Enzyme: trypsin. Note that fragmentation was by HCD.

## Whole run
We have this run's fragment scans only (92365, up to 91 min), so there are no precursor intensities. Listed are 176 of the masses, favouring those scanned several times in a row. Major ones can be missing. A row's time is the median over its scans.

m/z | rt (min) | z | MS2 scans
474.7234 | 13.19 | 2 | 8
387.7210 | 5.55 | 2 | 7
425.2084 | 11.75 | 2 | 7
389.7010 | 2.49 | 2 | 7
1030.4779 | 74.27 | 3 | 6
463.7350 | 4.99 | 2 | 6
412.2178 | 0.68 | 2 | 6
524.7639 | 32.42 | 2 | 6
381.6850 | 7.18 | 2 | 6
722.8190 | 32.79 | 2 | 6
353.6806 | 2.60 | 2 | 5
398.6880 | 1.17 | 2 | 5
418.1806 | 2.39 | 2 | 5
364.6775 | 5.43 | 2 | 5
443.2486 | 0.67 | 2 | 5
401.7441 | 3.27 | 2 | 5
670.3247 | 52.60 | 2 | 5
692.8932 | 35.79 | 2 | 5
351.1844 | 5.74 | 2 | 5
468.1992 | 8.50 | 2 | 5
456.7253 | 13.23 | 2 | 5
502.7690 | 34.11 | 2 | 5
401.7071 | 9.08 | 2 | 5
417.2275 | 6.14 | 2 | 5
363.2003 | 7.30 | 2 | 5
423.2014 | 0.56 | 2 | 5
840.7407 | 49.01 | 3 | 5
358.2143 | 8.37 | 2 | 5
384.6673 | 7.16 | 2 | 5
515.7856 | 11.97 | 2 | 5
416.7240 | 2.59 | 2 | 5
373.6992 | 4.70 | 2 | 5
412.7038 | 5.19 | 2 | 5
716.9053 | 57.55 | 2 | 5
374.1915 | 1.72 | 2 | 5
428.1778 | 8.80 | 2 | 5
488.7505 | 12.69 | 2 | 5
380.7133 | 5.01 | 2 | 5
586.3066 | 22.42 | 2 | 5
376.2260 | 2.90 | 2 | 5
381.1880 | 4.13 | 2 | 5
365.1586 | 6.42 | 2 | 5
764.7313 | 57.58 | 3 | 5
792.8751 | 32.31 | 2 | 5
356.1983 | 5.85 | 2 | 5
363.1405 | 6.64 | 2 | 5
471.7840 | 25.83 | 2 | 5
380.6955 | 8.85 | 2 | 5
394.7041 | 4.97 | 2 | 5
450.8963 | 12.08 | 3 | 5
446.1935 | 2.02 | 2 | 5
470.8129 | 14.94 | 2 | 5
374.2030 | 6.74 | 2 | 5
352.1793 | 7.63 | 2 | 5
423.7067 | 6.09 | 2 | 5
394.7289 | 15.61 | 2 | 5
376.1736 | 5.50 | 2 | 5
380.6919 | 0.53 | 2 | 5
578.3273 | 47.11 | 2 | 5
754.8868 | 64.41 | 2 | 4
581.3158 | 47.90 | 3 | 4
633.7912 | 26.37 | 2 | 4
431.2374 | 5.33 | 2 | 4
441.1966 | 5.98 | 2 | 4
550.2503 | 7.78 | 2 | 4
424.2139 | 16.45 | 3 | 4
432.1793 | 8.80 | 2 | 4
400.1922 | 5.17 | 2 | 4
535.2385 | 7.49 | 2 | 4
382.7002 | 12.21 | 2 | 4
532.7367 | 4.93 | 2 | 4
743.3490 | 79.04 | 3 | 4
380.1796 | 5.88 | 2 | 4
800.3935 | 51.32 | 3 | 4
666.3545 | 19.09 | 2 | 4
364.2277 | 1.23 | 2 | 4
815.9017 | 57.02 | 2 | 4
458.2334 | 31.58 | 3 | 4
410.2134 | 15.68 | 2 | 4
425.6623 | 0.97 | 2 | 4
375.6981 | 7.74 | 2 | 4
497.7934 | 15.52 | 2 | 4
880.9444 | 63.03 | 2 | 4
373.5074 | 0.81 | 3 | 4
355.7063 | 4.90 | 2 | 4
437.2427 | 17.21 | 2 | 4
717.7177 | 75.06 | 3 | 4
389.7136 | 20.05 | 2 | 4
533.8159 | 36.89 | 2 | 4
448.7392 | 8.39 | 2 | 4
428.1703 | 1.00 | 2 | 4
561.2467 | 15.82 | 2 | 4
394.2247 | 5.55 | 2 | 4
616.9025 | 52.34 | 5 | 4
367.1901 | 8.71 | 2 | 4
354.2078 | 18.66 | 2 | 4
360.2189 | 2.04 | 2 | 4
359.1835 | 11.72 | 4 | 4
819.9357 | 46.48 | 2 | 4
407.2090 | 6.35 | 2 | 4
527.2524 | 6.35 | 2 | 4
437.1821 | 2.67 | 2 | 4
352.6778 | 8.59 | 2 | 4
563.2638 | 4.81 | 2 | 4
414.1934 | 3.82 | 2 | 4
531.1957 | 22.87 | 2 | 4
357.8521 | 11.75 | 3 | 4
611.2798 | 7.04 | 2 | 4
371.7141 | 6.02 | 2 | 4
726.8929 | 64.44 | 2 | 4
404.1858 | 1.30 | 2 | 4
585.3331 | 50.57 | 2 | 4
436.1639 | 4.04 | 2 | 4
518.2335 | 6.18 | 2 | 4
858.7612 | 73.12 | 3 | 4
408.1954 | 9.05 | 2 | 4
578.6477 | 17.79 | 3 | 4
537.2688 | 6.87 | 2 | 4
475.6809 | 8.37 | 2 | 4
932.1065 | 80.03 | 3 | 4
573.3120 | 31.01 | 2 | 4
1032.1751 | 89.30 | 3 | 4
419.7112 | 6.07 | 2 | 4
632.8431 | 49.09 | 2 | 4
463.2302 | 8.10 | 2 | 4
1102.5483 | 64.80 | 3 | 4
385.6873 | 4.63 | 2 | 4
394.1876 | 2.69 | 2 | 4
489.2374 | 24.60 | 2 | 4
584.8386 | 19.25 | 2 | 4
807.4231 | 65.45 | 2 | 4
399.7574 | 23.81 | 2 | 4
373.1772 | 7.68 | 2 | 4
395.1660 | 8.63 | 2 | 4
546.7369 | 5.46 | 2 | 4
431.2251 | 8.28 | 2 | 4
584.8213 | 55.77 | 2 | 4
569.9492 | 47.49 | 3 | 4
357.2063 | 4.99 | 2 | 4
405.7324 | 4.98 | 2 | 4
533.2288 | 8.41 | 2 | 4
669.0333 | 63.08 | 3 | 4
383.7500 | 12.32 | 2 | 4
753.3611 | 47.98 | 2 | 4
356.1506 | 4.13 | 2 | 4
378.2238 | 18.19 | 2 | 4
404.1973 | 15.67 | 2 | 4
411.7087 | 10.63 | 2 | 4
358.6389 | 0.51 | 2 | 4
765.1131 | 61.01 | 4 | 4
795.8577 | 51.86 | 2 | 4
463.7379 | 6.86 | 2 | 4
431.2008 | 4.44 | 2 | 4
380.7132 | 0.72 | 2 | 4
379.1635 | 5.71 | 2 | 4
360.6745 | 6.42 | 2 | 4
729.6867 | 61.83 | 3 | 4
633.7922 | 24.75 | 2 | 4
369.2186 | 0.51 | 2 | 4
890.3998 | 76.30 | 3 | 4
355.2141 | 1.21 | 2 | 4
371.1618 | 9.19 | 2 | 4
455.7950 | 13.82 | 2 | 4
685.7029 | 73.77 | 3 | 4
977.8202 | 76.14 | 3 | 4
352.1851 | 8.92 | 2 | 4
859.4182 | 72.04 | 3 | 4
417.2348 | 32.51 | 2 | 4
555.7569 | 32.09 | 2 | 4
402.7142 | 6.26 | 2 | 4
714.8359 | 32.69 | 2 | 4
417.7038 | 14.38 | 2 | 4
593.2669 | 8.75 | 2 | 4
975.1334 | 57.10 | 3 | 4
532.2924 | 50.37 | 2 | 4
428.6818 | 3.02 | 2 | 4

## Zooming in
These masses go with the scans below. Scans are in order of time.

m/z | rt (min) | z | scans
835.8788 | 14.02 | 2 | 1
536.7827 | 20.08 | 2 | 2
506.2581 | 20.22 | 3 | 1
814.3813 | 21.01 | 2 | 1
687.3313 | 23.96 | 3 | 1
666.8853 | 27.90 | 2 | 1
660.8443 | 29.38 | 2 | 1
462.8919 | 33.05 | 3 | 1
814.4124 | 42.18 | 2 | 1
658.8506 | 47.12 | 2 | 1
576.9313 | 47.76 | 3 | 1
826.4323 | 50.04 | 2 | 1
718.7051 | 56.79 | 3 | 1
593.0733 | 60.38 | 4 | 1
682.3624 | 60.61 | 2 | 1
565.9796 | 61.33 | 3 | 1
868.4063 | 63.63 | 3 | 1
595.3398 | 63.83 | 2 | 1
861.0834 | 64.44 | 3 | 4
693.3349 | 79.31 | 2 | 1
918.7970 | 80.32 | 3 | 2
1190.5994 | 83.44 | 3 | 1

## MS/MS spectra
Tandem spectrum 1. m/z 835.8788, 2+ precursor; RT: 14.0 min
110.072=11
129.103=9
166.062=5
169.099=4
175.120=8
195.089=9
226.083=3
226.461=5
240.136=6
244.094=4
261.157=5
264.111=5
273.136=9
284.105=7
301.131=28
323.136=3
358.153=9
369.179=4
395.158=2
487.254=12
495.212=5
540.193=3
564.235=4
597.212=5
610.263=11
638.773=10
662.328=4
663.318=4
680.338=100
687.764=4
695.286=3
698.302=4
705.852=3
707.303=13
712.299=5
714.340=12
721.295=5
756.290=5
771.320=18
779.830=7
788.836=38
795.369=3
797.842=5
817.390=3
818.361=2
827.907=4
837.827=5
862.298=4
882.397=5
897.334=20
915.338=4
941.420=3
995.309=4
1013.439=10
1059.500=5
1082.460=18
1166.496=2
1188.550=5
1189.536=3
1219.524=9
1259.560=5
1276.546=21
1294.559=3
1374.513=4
Ion assignments: 129.103 (y1-H2O) | 226.083 (b2-H2O) | 244.094 (b2) | 261.157 (y2) | 323.136 (b3-H2O) | 395.158 (b4-NH3) | 487.254 (y4) | 714.340 (y13^2) | 1059.500 (y9) | 1166.496 (b11-H2O) | 1188.550 (y10)
Candidate sequences: {"ENPAAEAEDKEPENK": "90%"}

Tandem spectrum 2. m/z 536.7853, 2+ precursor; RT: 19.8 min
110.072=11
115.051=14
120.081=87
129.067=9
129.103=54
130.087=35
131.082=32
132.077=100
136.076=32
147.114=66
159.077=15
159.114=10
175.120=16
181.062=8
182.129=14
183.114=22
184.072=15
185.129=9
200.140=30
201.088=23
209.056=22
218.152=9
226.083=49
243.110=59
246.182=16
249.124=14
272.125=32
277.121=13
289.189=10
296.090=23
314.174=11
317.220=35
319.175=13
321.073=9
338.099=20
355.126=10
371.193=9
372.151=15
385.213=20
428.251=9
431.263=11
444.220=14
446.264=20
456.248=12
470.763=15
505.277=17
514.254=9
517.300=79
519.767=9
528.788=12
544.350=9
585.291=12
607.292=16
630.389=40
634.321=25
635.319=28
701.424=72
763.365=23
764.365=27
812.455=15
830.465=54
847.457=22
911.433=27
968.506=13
Ion assignments: 129.103 (y1-H2O) | 130.087 (y1-NH3) | 147.114 (y1) | 226.083 (b2-NH3) | 243.110 (b2) | 246.182 (y2) | 272.125 (int. AEA) | 314.174 (int. EAI) | 317.220 (y3) | 355.126 (b3-NH3) | 371.193 (int. AEAV) | 372.151 (b3) | 385.213 (int. EAIA) | 428.251 (y4-H2O) | 446.264 (y4) | 470.763 (y9-H2O^2) | 517.300 (y5) | 630.389 (y6) | 701.424 (y7) | 812.455 (y8-H2O) | 830.465 (y8)
Candidate sequences: {"NQEAIAEAVK": "99%"}

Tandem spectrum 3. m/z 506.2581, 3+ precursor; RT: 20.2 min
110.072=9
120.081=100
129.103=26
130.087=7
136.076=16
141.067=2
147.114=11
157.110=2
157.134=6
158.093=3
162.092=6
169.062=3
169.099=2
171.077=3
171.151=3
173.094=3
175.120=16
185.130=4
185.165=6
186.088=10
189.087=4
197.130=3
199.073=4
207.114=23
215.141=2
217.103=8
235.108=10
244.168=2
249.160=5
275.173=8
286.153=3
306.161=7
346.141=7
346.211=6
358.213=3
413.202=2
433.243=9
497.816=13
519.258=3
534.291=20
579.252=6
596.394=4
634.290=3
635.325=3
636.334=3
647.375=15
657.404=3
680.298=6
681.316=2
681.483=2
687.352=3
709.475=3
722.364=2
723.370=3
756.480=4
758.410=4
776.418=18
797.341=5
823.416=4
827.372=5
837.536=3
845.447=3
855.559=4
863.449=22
Ion assignments: 110.072 (imm. H) | 129.103 (y1-H2O) | 130.087 (y1-NH3) | 136.076 (imm. Y) | 147.114 (y1) | 681.316 (y6-NH3)
Candidate sequences: {"KYIYGGHVSAYMK": "60%", "STTATGAGADQIPAGAK": "10%"}
Another sequence also explains some of the peaks.

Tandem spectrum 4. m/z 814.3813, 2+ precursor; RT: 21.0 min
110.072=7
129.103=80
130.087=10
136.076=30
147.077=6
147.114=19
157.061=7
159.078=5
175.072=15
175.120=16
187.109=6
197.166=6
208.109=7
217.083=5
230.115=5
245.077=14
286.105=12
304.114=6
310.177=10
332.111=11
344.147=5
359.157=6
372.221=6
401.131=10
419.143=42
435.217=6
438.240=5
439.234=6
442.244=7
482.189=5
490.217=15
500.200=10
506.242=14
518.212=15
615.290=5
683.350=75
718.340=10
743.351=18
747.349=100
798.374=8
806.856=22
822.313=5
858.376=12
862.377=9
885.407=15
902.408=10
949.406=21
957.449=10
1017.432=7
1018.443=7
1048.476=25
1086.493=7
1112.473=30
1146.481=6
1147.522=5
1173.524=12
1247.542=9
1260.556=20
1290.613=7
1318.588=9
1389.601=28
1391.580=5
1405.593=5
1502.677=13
Ion assignments: 129.103 (y1-H2O) | 130.087 (y1-NH3) | 136.076 (imm. Y) | 147.114 (y1) | 310.177 (y2) | 435.217 (b3) | 438.240 (y4) | 718.340 (b6) | 1018.443 (b9) | 1247.542 (b12) | 1318.588 (b13)
Candidate sequences: {"MFRPADGNETAGAYK": "90%"}

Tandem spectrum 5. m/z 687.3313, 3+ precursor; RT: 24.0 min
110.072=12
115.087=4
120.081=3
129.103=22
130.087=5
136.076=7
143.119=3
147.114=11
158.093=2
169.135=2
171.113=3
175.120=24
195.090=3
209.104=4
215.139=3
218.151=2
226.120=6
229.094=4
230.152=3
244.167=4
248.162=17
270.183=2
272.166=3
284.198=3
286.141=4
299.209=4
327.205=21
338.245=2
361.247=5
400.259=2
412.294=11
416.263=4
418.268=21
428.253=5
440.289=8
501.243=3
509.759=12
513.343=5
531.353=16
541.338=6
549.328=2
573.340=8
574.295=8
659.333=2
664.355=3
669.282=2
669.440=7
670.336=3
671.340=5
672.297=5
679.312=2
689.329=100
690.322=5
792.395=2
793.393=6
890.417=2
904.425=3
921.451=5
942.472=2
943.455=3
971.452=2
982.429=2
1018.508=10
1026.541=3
Ion assignments: 129.103 (y1-H2O) | 130.087 (y1-NH3) | 147.114 (y1) | 229.094 (b2) | 230.152 (y2-H2O) | 248.162 (y2) | 501.243 (y9-NH3^2) | 509.759 (y9^2) | 549.328 (y5) | 664.355 (y6) | 793.393 (y7) | 904.425 (y8-NH3) | 921.451 (y8) | 943.455 (a9) | 971.452 (b9) | 1018.508 (y9)
Candidate sequences: {"NNSKPLSDDAPQEDLTSTK": "99%"}

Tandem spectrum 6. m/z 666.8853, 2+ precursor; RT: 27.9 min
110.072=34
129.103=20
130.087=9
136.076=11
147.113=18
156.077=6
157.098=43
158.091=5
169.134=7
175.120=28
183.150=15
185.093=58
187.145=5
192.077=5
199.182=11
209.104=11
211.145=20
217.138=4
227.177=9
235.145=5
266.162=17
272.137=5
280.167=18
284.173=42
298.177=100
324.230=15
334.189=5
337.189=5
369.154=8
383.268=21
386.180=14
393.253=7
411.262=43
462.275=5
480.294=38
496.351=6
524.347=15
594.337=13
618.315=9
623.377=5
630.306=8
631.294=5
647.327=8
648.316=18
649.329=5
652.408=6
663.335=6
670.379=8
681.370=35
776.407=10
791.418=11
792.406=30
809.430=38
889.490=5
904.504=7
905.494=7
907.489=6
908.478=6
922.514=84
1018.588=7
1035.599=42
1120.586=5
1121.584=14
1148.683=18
Ion assignments: 110.072 (imm. H) | 129.103 (y1-H2O) | 130.087 (y1-NH3) | 147.113 (y1) | 157.098 (a2) | 183.150 (int. PL-CO) | 185.093 (b2) | 199.182 (int. LL-CO) | 211.145 (int. PL) | 227.177 (int. LL) | 266.162 (y2-H2O) | 280.167 (b3-H2O) | 284.173 (y2) | 298.177 (b3) | 324.230 (int. PLL) | 334.189 (int. PVH) | 383.268 (a4) | 393.253 (b4-H2O) | 411.262 (b4) | 480.294 (y4) | 496.351 (a5) | 524.347 (b5) | 594.337 (y5) | 623.377 (y11^2) | 652.408 (b6) | 681.370 (y6) | 791.418 (y7-H2O) | 792.406 (y7-NH3) | 809.430 (y7) | 904.504 (y8-H2O) | 905.494 (y8-NH3) | 922.514 (y8) | 1035.599 (y9) | 1148.683 (y10)
Candidate sequences: {"SPLLLQSNPVHK": "99%"}

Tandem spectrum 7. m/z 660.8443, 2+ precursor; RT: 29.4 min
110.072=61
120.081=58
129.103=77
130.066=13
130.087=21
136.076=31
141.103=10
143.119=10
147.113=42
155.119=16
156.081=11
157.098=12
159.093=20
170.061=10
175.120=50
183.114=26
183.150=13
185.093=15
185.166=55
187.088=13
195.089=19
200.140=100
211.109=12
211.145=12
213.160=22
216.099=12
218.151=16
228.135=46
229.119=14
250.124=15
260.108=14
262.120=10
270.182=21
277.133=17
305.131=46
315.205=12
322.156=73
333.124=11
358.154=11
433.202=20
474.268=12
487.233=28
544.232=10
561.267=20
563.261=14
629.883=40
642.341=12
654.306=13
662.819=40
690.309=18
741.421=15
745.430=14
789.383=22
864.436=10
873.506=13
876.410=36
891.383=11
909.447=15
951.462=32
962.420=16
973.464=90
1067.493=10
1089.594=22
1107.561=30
Ion assignments: 129.103 (y1-H2O) | 130.087 (y1-NH3) | 136.076 (imm. Y) | 147.113 (y1) | 200.140 (y2-H2O) | 211.109 (b2-H2O) | 218.151 (y2) | 229.119 (b2) | 315.205 (y3) | 741.421 (y7)
Candidate sequences: {"IDSTYLQNAPAK": "90%"}

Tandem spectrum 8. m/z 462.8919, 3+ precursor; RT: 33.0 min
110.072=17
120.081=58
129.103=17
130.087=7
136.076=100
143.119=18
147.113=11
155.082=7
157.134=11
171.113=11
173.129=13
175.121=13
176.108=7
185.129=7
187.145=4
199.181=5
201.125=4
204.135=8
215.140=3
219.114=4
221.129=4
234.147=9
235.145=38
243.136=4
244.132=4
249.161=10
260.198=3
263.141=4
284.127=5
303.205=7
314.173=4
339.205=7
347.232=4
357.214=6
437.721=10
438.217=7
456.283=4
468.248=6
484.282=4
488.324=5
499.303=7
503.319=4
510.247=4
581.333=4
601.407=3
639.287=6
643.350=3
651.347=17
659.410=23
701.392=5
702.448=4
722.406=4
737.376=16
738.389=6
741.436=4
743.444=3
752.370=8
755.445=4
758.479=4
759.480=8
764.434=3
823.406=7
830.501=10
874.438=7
Ion assignments: 110.072 (imm. H) | 120.081 (imm. F) | 136.076 (imm. Y) | 175.121 (y1) | 221.129 (a2) | 437.721 (y7^2) | 737.376 (y6) | 874.438 (y7)
Candidate sequences: {"FTTYHGNFMLR": "90%"}

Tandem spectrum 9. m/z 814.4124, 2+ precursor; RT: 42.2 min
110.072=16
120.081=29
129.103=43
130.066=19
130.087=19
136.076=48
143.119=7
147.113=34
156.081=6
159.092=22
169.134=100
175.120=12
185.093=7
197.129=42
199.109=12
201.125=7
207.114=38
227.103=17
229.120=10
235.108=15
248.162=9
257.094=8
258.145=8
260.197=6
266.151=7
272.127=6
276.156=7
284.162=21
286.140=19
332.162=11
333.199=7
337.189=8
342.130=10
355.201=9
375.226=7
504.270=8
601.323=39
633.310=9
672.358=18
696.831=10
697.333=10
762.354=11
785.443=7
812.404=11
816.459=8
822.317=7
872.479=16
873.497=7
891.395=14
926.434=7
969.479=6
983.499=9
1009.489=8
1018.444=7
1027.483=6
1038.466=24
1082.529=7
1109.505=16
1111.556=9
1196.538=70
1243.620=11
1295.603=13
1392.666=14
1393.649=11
Ion assignments: 129.103 (y1-H2O) | 130.087 (y1-NH3) | 147.113 (y1) | 201.125 (a2) | 229.120 (b2) | 258.145 (a3) | 260.197 (y2) | 272.127 (int. DGV) | 286.140 (b3) | 342.130 (int. PDE) | 504.270 (y4) | 601.323 (y5) | 672.358 (y6) | 785.443 (y7) | 872.479 (y8) | 983.499 (y9-NH3) | 1009.489 (b10-H2O) | 1111.556 (y10-NH3) | 1243.620 (y11)
Candidate sequences: {"IDGVDQQSLAPDEIK": "99%"}
Probable co-eluting peptide: AYPVSAFEEEEEVK (2+), giving 235.108 (b2) | 332.162 (b3) | 375.226 (y3) | 633.310 (y5) | 762.354 (y6) | 891.395 (y7) | 1038.466 (y8) | 1109.505 (y9) | 1196.538 (y10) | 1295.603 (y11) | 1392.666 (y12)

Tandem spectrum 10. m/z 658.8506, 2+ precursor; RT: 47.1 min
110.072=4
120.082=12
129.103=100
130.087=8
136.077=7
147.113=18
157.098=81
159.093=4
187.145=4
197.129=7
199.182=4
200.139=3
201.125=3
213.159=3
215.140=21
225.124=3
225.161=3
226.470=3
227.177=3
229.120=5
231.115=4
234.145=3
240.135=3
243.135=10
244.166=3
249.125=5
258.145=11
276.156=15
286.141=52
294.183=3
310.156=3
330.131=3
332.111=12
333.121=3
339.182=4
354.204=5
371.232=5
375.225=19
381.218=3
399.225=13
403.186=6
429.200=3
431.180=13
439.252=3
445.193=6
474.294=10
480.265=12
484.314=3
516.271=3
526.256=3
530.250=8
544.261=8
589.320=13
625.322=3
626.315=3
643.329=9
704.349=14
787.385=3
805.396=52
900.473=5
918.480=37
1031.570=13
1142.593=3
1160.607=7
Ion assignments: 129.103 (a2) | 130.087 (y1-NH3) | 147.113 (y1) | 157.098 (b2) | 187.145 (int. LT-CO) | 197.129 (int. LT-H2O) | 199.182 (int. LL-CO) | 201.125 (int. VE-CO) | 215.140 (int. LT) | 225.124 (int. EL-H2O) | 227.177 (int. LL) | 229.120 (int. VE) | 243.135 (int. EL) | 258.145 (a3) | 276.156 (y2) | 286.141 (b3) | 330.131 (int. DDV) | 332.111 (int. TDD) | 371.232 (a4) | 375.225 (y3) | 381.218 (b4-H2O) | 399.225 (b4) | 429.200 (int. DDVV) | 431.180 (int. TDDV) | 445.193 (int. LTDD) | 474.294 (y4) | 589.320 (y5) | 704.349 (y6) | 787.385 (y7-H2O) | 805.396 (y7) | 900.473 (y8-H2O) | 918.480 (y8) | 1031.570 (y9) | 1142.593 (y10-H2O) | 1160.607 (y10)
Candidate sequences: {"GVELLTDDVVEK": "75%", "GVELLSEDVVEK": "25%"}
Another sequence also explains some of the peaks.

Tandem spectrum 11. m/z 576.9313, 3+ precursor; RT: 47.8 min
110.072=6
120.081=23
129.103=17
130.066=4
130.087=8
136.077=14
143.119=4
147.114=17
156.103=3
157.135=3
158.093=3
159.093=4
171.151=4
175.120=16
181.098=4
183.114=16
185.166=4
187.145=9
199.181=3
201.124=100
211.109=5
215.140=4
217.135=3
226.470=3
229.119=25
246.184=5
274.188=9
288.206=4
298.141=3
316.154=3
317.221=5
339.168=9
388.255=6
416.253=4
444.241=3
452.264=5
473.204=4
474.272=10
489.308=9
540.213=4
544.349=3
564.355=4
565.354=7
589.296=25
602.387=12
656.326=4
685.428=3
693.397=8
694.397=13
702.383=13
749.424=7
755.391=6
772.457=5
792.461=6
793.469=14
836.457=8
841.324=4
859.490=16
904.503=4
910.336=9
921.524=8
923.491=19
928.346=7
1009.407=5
Ion assignments: 110.072 (imm. H) | 158.093 (y1-NH3) | 159.093 (imm. W) | 175.120 (y1) | 274.188 (y2) | 474.272 (y4) | 540.213 (b5) | 589.296 (y5) | 702.383 (y6) | 841.324 (b7) | 910.336 (b8-H2O) | 928.346 (b8) | 1009.407 (b9-H2O)
Candidate sequences: {"DGETHWDSVIDAEVR": "99%"}

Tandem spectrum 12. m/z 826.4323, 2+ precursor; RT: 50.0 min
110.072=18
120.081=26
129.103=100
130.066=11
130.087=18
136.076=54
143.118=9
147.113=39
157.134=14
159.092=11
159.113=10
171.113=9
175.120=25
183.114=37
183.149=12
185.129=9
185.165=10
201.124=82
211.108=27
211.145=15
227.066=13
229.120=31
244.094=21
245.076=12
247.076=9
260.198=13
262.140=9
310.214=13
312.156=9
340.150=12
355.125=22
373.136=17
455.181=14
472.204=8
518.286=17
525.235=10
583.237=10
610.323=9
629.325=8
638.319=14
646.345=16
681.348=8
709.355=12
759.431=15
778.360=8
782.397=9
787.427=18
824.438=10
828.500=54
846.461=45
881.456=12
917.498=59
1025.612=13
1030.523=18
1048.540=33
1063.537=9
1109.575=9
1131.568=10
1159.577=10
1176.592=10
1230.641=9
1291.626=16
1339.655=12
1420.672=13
Ion assignments: 120.081 (imm. F) | 129.103 (y1-H2O) | 130.087 (y1-NH3) | 147.113 (y1) | 157.134 (a2) | 185.129 (b2) | 262.140 (y2) | 782.397 (y13-NH3^2) | 787.427 (y7) | 1063.537 (y9) | 1159.577 (b10-NH3) | 1176.592 (b10) | 1339.655 (y11)
Candidate sequences: {"AIKFEFEPVDTIDK": "90%"}
Probable co-eluting peptide: EVEDQMASLQEELK (2+), giving 229.120 (b2) | 260.198 (y2) | 518.286 (y4) | 646.345 (y5) | 759.431 (y6) | 846.461 (y7) | 917.498 (y8) | 1048.540 (y9) | 1291.626 (y11) | 1420.672 (y12)

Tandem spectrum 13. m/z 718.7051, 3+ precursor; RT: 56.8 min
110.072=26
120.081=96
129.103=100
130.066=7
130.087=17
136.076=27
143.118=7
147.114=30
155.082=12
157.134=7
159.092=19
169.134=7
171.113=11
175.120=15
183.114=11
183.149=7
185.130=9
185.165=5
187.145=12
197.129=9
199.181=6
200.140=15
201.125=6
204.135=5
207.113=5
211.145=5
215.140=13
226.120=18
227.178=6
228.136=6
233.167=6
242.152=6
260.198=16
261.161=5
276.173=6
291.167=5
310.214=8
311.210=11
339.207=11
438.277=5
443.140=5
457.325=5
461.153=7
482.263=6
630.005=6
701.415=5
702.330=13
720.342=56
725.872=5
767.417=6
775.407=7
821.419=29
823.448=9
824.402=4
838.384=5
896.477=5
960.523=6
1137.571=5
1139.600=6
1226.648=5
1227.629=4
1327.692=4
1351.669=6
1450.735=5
Ion assignments: 110.072 (imm. H) | 129.103 (y1-H2O) | 130.087 (y1-NH3) | 136.076 (imm. Y) | 147.114 (y1) | 159.092 (imm. W) | 199.181 (a2) | 227.178 (b2) | 291.167 (y5^2) | 482.263 (y4) | 767.417 (y6) | 821.419 (b7) | 1137.571 (y10)
Candidate sequences: {"LLDHLDNPVANNAWVYATK": "90%"}

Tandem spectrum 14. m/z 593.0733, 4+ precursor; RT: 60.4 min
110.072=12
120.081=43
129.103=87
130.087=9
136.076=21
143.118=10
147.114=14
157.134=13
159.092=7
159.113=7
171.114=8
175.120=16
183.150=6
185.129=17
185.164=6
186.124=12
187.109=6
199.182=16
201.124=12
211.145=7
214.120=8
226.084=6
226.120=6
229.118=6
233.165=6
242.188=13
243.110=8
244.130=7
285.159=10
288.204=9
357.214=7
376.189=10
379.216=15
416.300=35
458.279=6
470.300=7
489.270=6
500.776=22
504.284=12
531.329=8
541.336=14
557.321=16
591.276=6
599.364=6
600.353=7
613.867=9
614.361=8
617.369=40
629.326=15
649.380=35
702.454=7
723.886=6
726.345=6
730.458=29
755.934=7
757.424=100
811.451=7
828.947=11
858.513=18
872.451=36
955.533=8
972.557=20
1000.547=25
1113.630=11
Ion assignments: 110.072 (imm. H) | 159.113 (a2) | 175.120 (y1) | 187.109 (b2) | 723.886 (y13^2) | 726.345 (y6) | 828.947 (y15^2)
Candidate sequences: {"VSDLLGQPLSHAAQLIHDEVAR": "60%"}

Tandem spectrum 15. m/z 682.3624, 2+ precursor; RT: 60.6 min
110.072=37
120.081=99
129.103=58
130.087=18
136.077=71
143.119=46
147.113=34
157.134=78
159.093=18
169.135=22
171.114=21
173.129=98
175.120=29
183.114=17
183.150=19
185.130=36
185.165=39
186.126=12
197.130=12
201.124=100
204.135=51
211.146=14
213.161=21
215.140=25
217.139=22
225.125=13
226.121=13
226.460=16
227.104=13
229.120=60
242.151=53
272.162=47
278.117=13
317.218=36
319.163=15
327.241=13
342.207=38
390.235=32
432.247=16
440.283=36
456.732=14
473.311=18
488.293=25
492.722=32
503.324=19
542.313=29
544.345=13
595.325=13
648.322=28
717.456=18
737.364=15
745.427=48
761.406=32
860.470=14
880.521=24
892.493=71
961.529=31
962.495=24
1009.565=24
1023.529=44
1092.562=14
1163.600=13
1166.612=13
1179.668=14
Ion assignments: 129.103 (y1-H2O) | 130.087 (y1-NH3) | 147.113 (y1) | 173.129 (a2) | 183.114 (b2-H2O) | 201.124 (b2) | 272.162 (b3) | 319.163 (y3) | 432.247 (y4) | 648.322 (y6) | 761.406 (y7) | 860.470 (y8) | 961.529 (y9) | 1092.562 (y10) | 1163.600 (y11)
Candidate sequences: {"SLAMTVLSEIGDK": "98%"}
Probable co-eluting peptide: ALGIEYTIISVGK (2+), giving 185.130 (b2) | 204.135 (y2) | 242.151 (b3) | 390.235 (y4) | 503.324 (y5) | 717.456 (y7) | 880.521 (y8) | 1009.565 (y9) | 1179.668 (y11)

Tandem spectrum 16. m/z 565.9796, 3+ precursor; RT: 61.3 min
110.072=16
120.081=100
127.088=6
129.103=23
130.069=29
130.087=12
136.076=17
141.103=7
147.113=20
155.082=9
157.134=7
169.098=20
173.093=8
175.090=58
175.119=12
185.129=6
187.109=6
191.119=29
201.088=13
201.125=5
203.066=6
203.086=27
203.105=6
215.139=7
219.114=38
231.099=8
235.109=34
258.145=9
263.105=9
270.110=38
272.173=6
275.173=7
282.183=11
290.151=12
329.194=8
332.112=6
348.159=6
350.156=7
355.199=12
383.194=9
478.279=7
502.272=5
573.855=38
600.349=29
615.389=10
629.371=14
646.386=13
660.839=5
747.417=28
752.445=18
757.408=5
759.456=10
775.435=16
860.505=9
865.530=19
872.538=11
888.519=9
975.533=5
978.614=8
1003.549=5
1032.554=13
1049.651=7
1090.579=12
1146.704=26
Ion assignments: 110.072 (imm. H) | 120.081 (imm. F) | 129.103 (y1-H2O) | 130.087 (y1-NH3) | 141.103 (int. PA-CO) | 147.113 (y1) | 157.134 (int. AI-CO) | 169.098 (int. PA) | 173.093 (int. AE-CO) | 175.090 (a2) | 185.129 (int. AI) | 191.119 (int. AF-CO) | 201.088 (int. AE) | 203.086 (b2) | 219.114 (int. AF) | 258.145 (y2-NH3) | 275.173 (y2) | 282.183 (int. PAI) | 290.151 (int. AFA) | 348.159 (int. FAE) | 350.156 (b3) | 478.279 (int. ILHN) | 573.855 (y10^2) | 615.389 (y5) | 629.371 (y11-H2O^2) | 752.445 (y6) | 865.530 (y7) | 978.614 (y8) | 1049.651 (y9) | 1146.704 (y10)
Candidate sequences: {"MAFAEPAILHNLLQK": "99%"}

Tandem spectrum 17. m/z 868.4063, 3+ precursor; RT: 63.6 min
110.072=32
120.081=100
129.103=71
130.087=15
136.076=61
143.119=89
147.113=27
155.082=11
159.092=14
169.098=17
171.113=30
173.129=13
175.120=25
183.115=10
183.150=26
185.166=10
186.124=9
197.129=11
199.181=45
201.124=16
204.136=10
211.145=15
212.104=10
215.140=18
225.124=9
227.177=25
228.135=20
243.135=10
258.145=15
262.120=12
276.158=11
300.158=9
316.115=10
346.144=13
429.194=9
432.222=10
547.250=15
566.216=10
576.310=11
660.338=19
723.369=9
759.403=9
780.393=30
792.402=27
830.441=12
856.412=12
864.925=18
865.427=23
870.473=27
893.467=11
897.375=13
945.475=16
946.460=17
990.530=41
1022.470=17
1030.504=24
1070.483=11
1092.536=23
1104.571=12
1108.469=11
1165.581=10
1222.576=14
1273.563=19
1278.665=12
Ion assignments: 120.081 (imm. F) | 129.103 (y1-H2O) | 130.087 (y1-NH3) | 136.076 (imm. Y) | 143.119 (a2) | 147.113 (y1) | 171.113 (b2) | 212.104 (int. PGG) | 228.135 (b3) | 258.145 (y2-H2O) | 262.120 (int. GFG) | 276.158 (y2) | 566.216 (b7) | 723.369 (y6) | 780.393 (y7) | 893.467 (y8) | 897.375 (b10) | 990.530 (y9) | 1104.571 (y10) | 1108.469 (b13)
Candidate sequences: {"GLGGSGDPAYPGGPFFNPLGFGKDEK and a sodium ion in place of a proton (+21.982 Da), position not fixed by the fragments": "90%"}

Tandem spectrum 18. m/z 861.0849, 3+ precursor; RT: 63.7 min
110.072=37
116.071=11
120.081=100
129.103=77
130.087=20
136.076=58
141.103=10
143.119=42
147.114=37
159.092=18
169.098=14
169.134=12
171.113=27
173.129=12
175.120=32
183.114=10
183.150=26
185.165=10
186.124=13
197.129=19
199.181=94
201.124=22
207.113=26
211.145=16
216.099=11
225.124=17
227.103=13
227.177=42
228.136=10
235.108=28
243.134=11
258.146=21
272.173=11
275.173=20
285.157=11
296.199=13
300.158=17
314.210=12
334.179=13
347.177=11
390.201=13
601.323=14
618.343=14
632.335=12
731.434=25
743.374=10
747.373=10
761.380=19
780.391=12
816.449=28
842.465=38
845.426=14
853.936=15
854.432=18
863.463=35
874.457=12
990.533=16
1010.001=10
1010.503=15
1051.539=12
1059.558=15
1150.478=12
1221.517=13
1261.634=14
Relative to scan 17, this peptide measures about 21.96 Da lighter. Recurring here: that scan's b2, b3, y1, y7 and y9.
Ion assignments: 120.081 (imm. F) | 129.103 (y1-H2O) | 130.087 (y1-NH3) | 136.076 (imm. Y) | 143.119 (a2) | 147.114 (y1) | 171.113 (b2) | 228.136 (b3) | 258.146 (y2-H2O) | 285.157 (b4) | 780.391 (y7) | 845.426 (y16-NH3^2) | 853.936 (y16^2) | 854.432 (y16^2 13C) | 990.533 (y9) | 1010.503 (y19-H2O^2)
Candidate sequences: {"GLGGSGDPAYPGGPFFNPLGFGKDEK": "90%"}

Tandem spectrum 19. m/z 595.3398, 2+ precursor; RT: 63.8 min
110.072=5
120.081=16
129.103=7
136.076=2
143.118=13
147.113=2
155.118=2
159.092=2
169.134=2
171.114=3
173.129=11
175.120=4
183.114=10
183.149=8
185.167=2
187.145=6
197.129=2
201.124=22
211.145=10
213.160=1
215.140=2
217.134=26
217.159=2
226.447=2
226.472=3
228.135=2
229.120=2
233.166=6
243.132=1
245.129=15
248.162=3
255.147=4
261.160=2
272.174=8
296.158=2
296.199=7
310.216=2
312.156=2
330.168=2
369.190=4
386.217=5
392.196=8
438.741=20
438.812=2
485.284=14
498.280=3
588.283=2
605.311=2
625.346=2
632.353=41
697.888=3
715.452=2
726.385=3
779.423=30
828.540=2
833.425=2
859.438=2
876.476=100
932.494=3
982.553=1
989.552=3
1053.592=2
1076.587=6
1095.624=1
Ion assignments: 120.081 (imm. F) | 173.129 (a2) | 175.120 (y1) | 183.114 (b2-H2O) | 183.149 (int. IP-CO) | 201.124 (b2) | 211.145 (int. IP) | 217.134 (int. PF-CO) | 245.129 (int. PF) | 255.147 (y2-NH3) | 272.174 (y2) | 296.199 (b3-H2O) | 369.190 (y3-NH3) | 386.217 (y3) | 392.196 (int. PFF) | 438.741 (y7^2) | 485.284 (y4) | 605.311 (int. PFFVN) | 632.353 (y5) | 779.423 (y6) | 859.438 (y7-NH3) | 876.476 (y7) | 989.552 (y8) | 1076.587 (y9)
Candidate sequences: {"ISIPFFVNPR": "99%"}

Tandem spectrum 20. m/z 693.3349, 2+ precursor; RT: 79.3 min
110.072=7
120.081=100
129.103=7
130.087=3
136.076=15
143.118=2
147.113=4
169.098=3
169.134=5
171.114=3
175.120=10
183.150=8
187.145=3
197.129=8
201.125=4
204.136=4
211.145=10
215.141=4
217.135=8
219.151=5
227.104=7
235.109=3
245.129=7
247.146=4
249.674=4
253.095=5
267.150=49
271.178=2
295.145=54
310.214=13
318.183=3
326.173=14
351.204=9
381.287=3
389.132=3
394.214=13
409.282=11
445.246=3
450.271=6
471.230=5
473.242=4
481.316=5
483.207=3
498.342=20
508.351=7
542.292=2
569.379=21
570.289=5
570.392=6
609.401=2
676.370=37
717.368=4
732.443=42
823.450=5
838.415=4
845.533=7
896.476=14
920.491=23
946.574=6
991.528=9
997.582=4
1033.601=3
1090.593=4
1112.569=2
Ion assignments: none
Candidate sequences: no confident match

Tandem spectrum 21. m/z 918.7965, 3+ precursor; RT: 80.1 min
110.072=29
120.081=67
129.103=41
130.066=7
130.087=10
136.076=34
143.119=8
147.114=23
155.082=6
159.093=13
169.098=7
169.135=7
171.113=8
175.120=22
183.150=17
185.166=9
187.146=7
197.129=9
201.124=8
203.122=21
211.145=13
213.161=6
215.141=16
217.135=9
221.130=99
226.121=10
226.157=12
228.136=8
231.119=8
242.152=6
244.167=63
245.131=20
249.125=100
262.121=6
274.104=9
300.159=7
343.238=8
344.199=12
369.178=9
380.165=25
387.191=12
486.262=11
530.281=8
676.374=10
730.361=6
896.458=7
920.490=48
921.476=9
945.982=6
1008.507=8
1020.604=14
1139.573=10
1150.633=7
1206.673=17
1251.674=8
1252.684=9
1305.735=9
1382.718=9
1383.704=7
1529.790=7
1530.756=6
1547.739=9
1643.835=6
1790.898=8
Ion assignments: 110.072 (imm. H) | 120.081 (imm. F) | 129.103 (y1-H2O) | 130.087 (y1-NH3) | 147.114 (y1) | 169.135 (int. VP-CO) | 185.166 (int. LV-CO) | 187.146 (int. TL-CO) | 197.129 (int. VP) | 203.122 (int. MV-CO) | 213.161 (int. LV) | 215.141 (int. TL) | 221.130 (a2) | 226.157 (y2-H2O) | 228.136 (int. QV) | 231.119 (int. MV) | 242.152 (int. LQ) | 244.167 (y2) | 249.125 (b2) | 262.121 (int. FN) | 274.104 (int. GDT) | 343.238 (y3) | 380.165 (b3) | 387.191 (int. GDTL) | 1150.633 (y10) | 1251.674 (y11) | 1252.684 (y11 13C) | 1382.718 (y12) | 1529.790 (y13) | 1643.835 (y14) | 1790.898 (y15)
Candidate sequences: {"TFMVGDTLVFNFMTNTHDVLQVPK": "90%"}

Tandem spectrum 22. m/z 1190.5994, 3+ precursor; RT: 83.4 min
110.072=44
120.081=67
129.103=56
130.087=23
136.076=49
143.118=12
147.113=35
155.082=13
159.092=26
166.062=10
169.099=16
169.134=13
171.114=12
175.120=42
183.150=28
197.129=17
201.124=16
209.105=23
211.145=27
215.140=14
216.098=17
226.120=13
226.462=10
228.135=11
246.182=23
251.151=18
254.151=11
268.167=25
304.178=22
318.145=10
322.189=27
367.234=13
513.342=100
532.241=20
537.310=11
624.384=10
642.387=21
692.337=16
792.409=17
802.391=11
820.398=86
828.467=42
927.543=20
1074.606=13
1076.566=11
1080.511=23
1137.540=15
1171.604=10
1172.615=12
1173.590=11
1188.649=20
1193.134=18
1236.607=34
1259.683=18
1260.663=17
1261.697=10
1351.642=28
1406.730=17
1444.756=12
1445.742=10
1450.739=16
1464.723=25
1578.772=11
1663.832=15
Ion assignments: 110.072 (imm. H) | 120.081 (imm. F) | 129.103 (y1-H2O) | 130.087 (y1-NH3) | 136.076 (imm. Y) | 143.118 (int. GI-CO) | 147.113 (y1) | 159.092 (imm. W) | 169.099 (int. AP) | 171.114 (int. GI) | 183.150 (int. LP-CO) | 209.105 (b2) | 211.145 (int. LP) | 216.098 (int. NT) | 226.120 (int. GAP) | 228.135 (int. IN) | 246.182 (y2) | 268.167 (int. PAV) | 304.178 (b3-H2O) | 318.145 (int. PYG) | 322.189 (b3) | 367.234 (int. PAVV) | 513.342 (y5) | 532.241 (int. PYGVD) | 642.387 (y6) | 692.337 (b7) | 792.409 (a9) | 802.391 (b9-H2O) | 820.398 (b9) | 828.467 (y7) | 927.543 (y8) | 1074.606 (y9) | 1080.511 (b11) | 1137.540 (b12) | 1188.649 (y10) | 1236.607 (b13) | 1259.683 (y11) | 1351.642 (b14) | 1464.723 (b15) | 1578.772 (b16)
Candidate sequences: {"HALPSGEGAPYGVDINTGGIADAFANFVWEPAVVK": "99%"}

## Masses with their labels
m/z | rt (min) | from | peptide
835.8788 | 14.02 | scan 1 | ENPAAEAEDKEPENK
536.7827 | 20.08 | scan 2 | NQEAIAEAVK
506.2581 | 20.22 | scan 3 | KYIYGGHVSAYMK (uncertain)
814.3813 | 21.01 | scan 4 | MFRPADGNETAGAYK
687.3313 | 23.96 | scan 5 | NNSKPLSDDAPQEDLTSTK
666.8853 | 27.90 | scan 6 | SPLLLQSNPVHK
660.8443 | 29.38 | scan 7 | IDSTYLQNAPAK
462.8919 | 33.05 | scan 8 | FTTYHGNFMLR
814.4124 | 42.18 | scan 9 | IDGVDQQSLAPDEIK
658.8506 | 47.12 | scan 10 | GVELLTDDVVEK (uncertain)
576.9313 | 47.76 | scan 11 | DGETHWDSVIDAEVR
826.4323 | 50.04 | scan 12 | AIKFEFEPVDTIDK
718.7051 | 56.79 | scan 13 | LLDHLDNPVANNAWVYATK
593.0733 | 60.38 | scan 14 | VSDLLGQPLSHAAQLIHDEVAR (uncertain)
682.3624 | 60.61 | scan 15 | SLAMTVLSEIGDK
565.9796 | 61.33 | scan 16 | MAFAEPAILHNLLQK
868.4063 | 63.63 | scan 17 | GLGGSGDPAYPGGPFFNPLGFGKDEK plus a sodium ion in place of a proton (+21.982 Da), site not determined
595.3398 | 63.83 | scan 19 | ISIPFFVNPR
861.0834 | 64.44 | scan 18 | GLGGSGDPAYPGGPFFNPLGFGKDEK
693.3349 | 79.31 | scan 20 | no label
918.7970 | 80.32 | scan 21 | TFMVGDTLVFNFMTNTHDVLQVPK
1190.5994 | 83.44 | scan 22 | HALPSGEGAPYGVDINTGGIADAFANFVWEPAVVK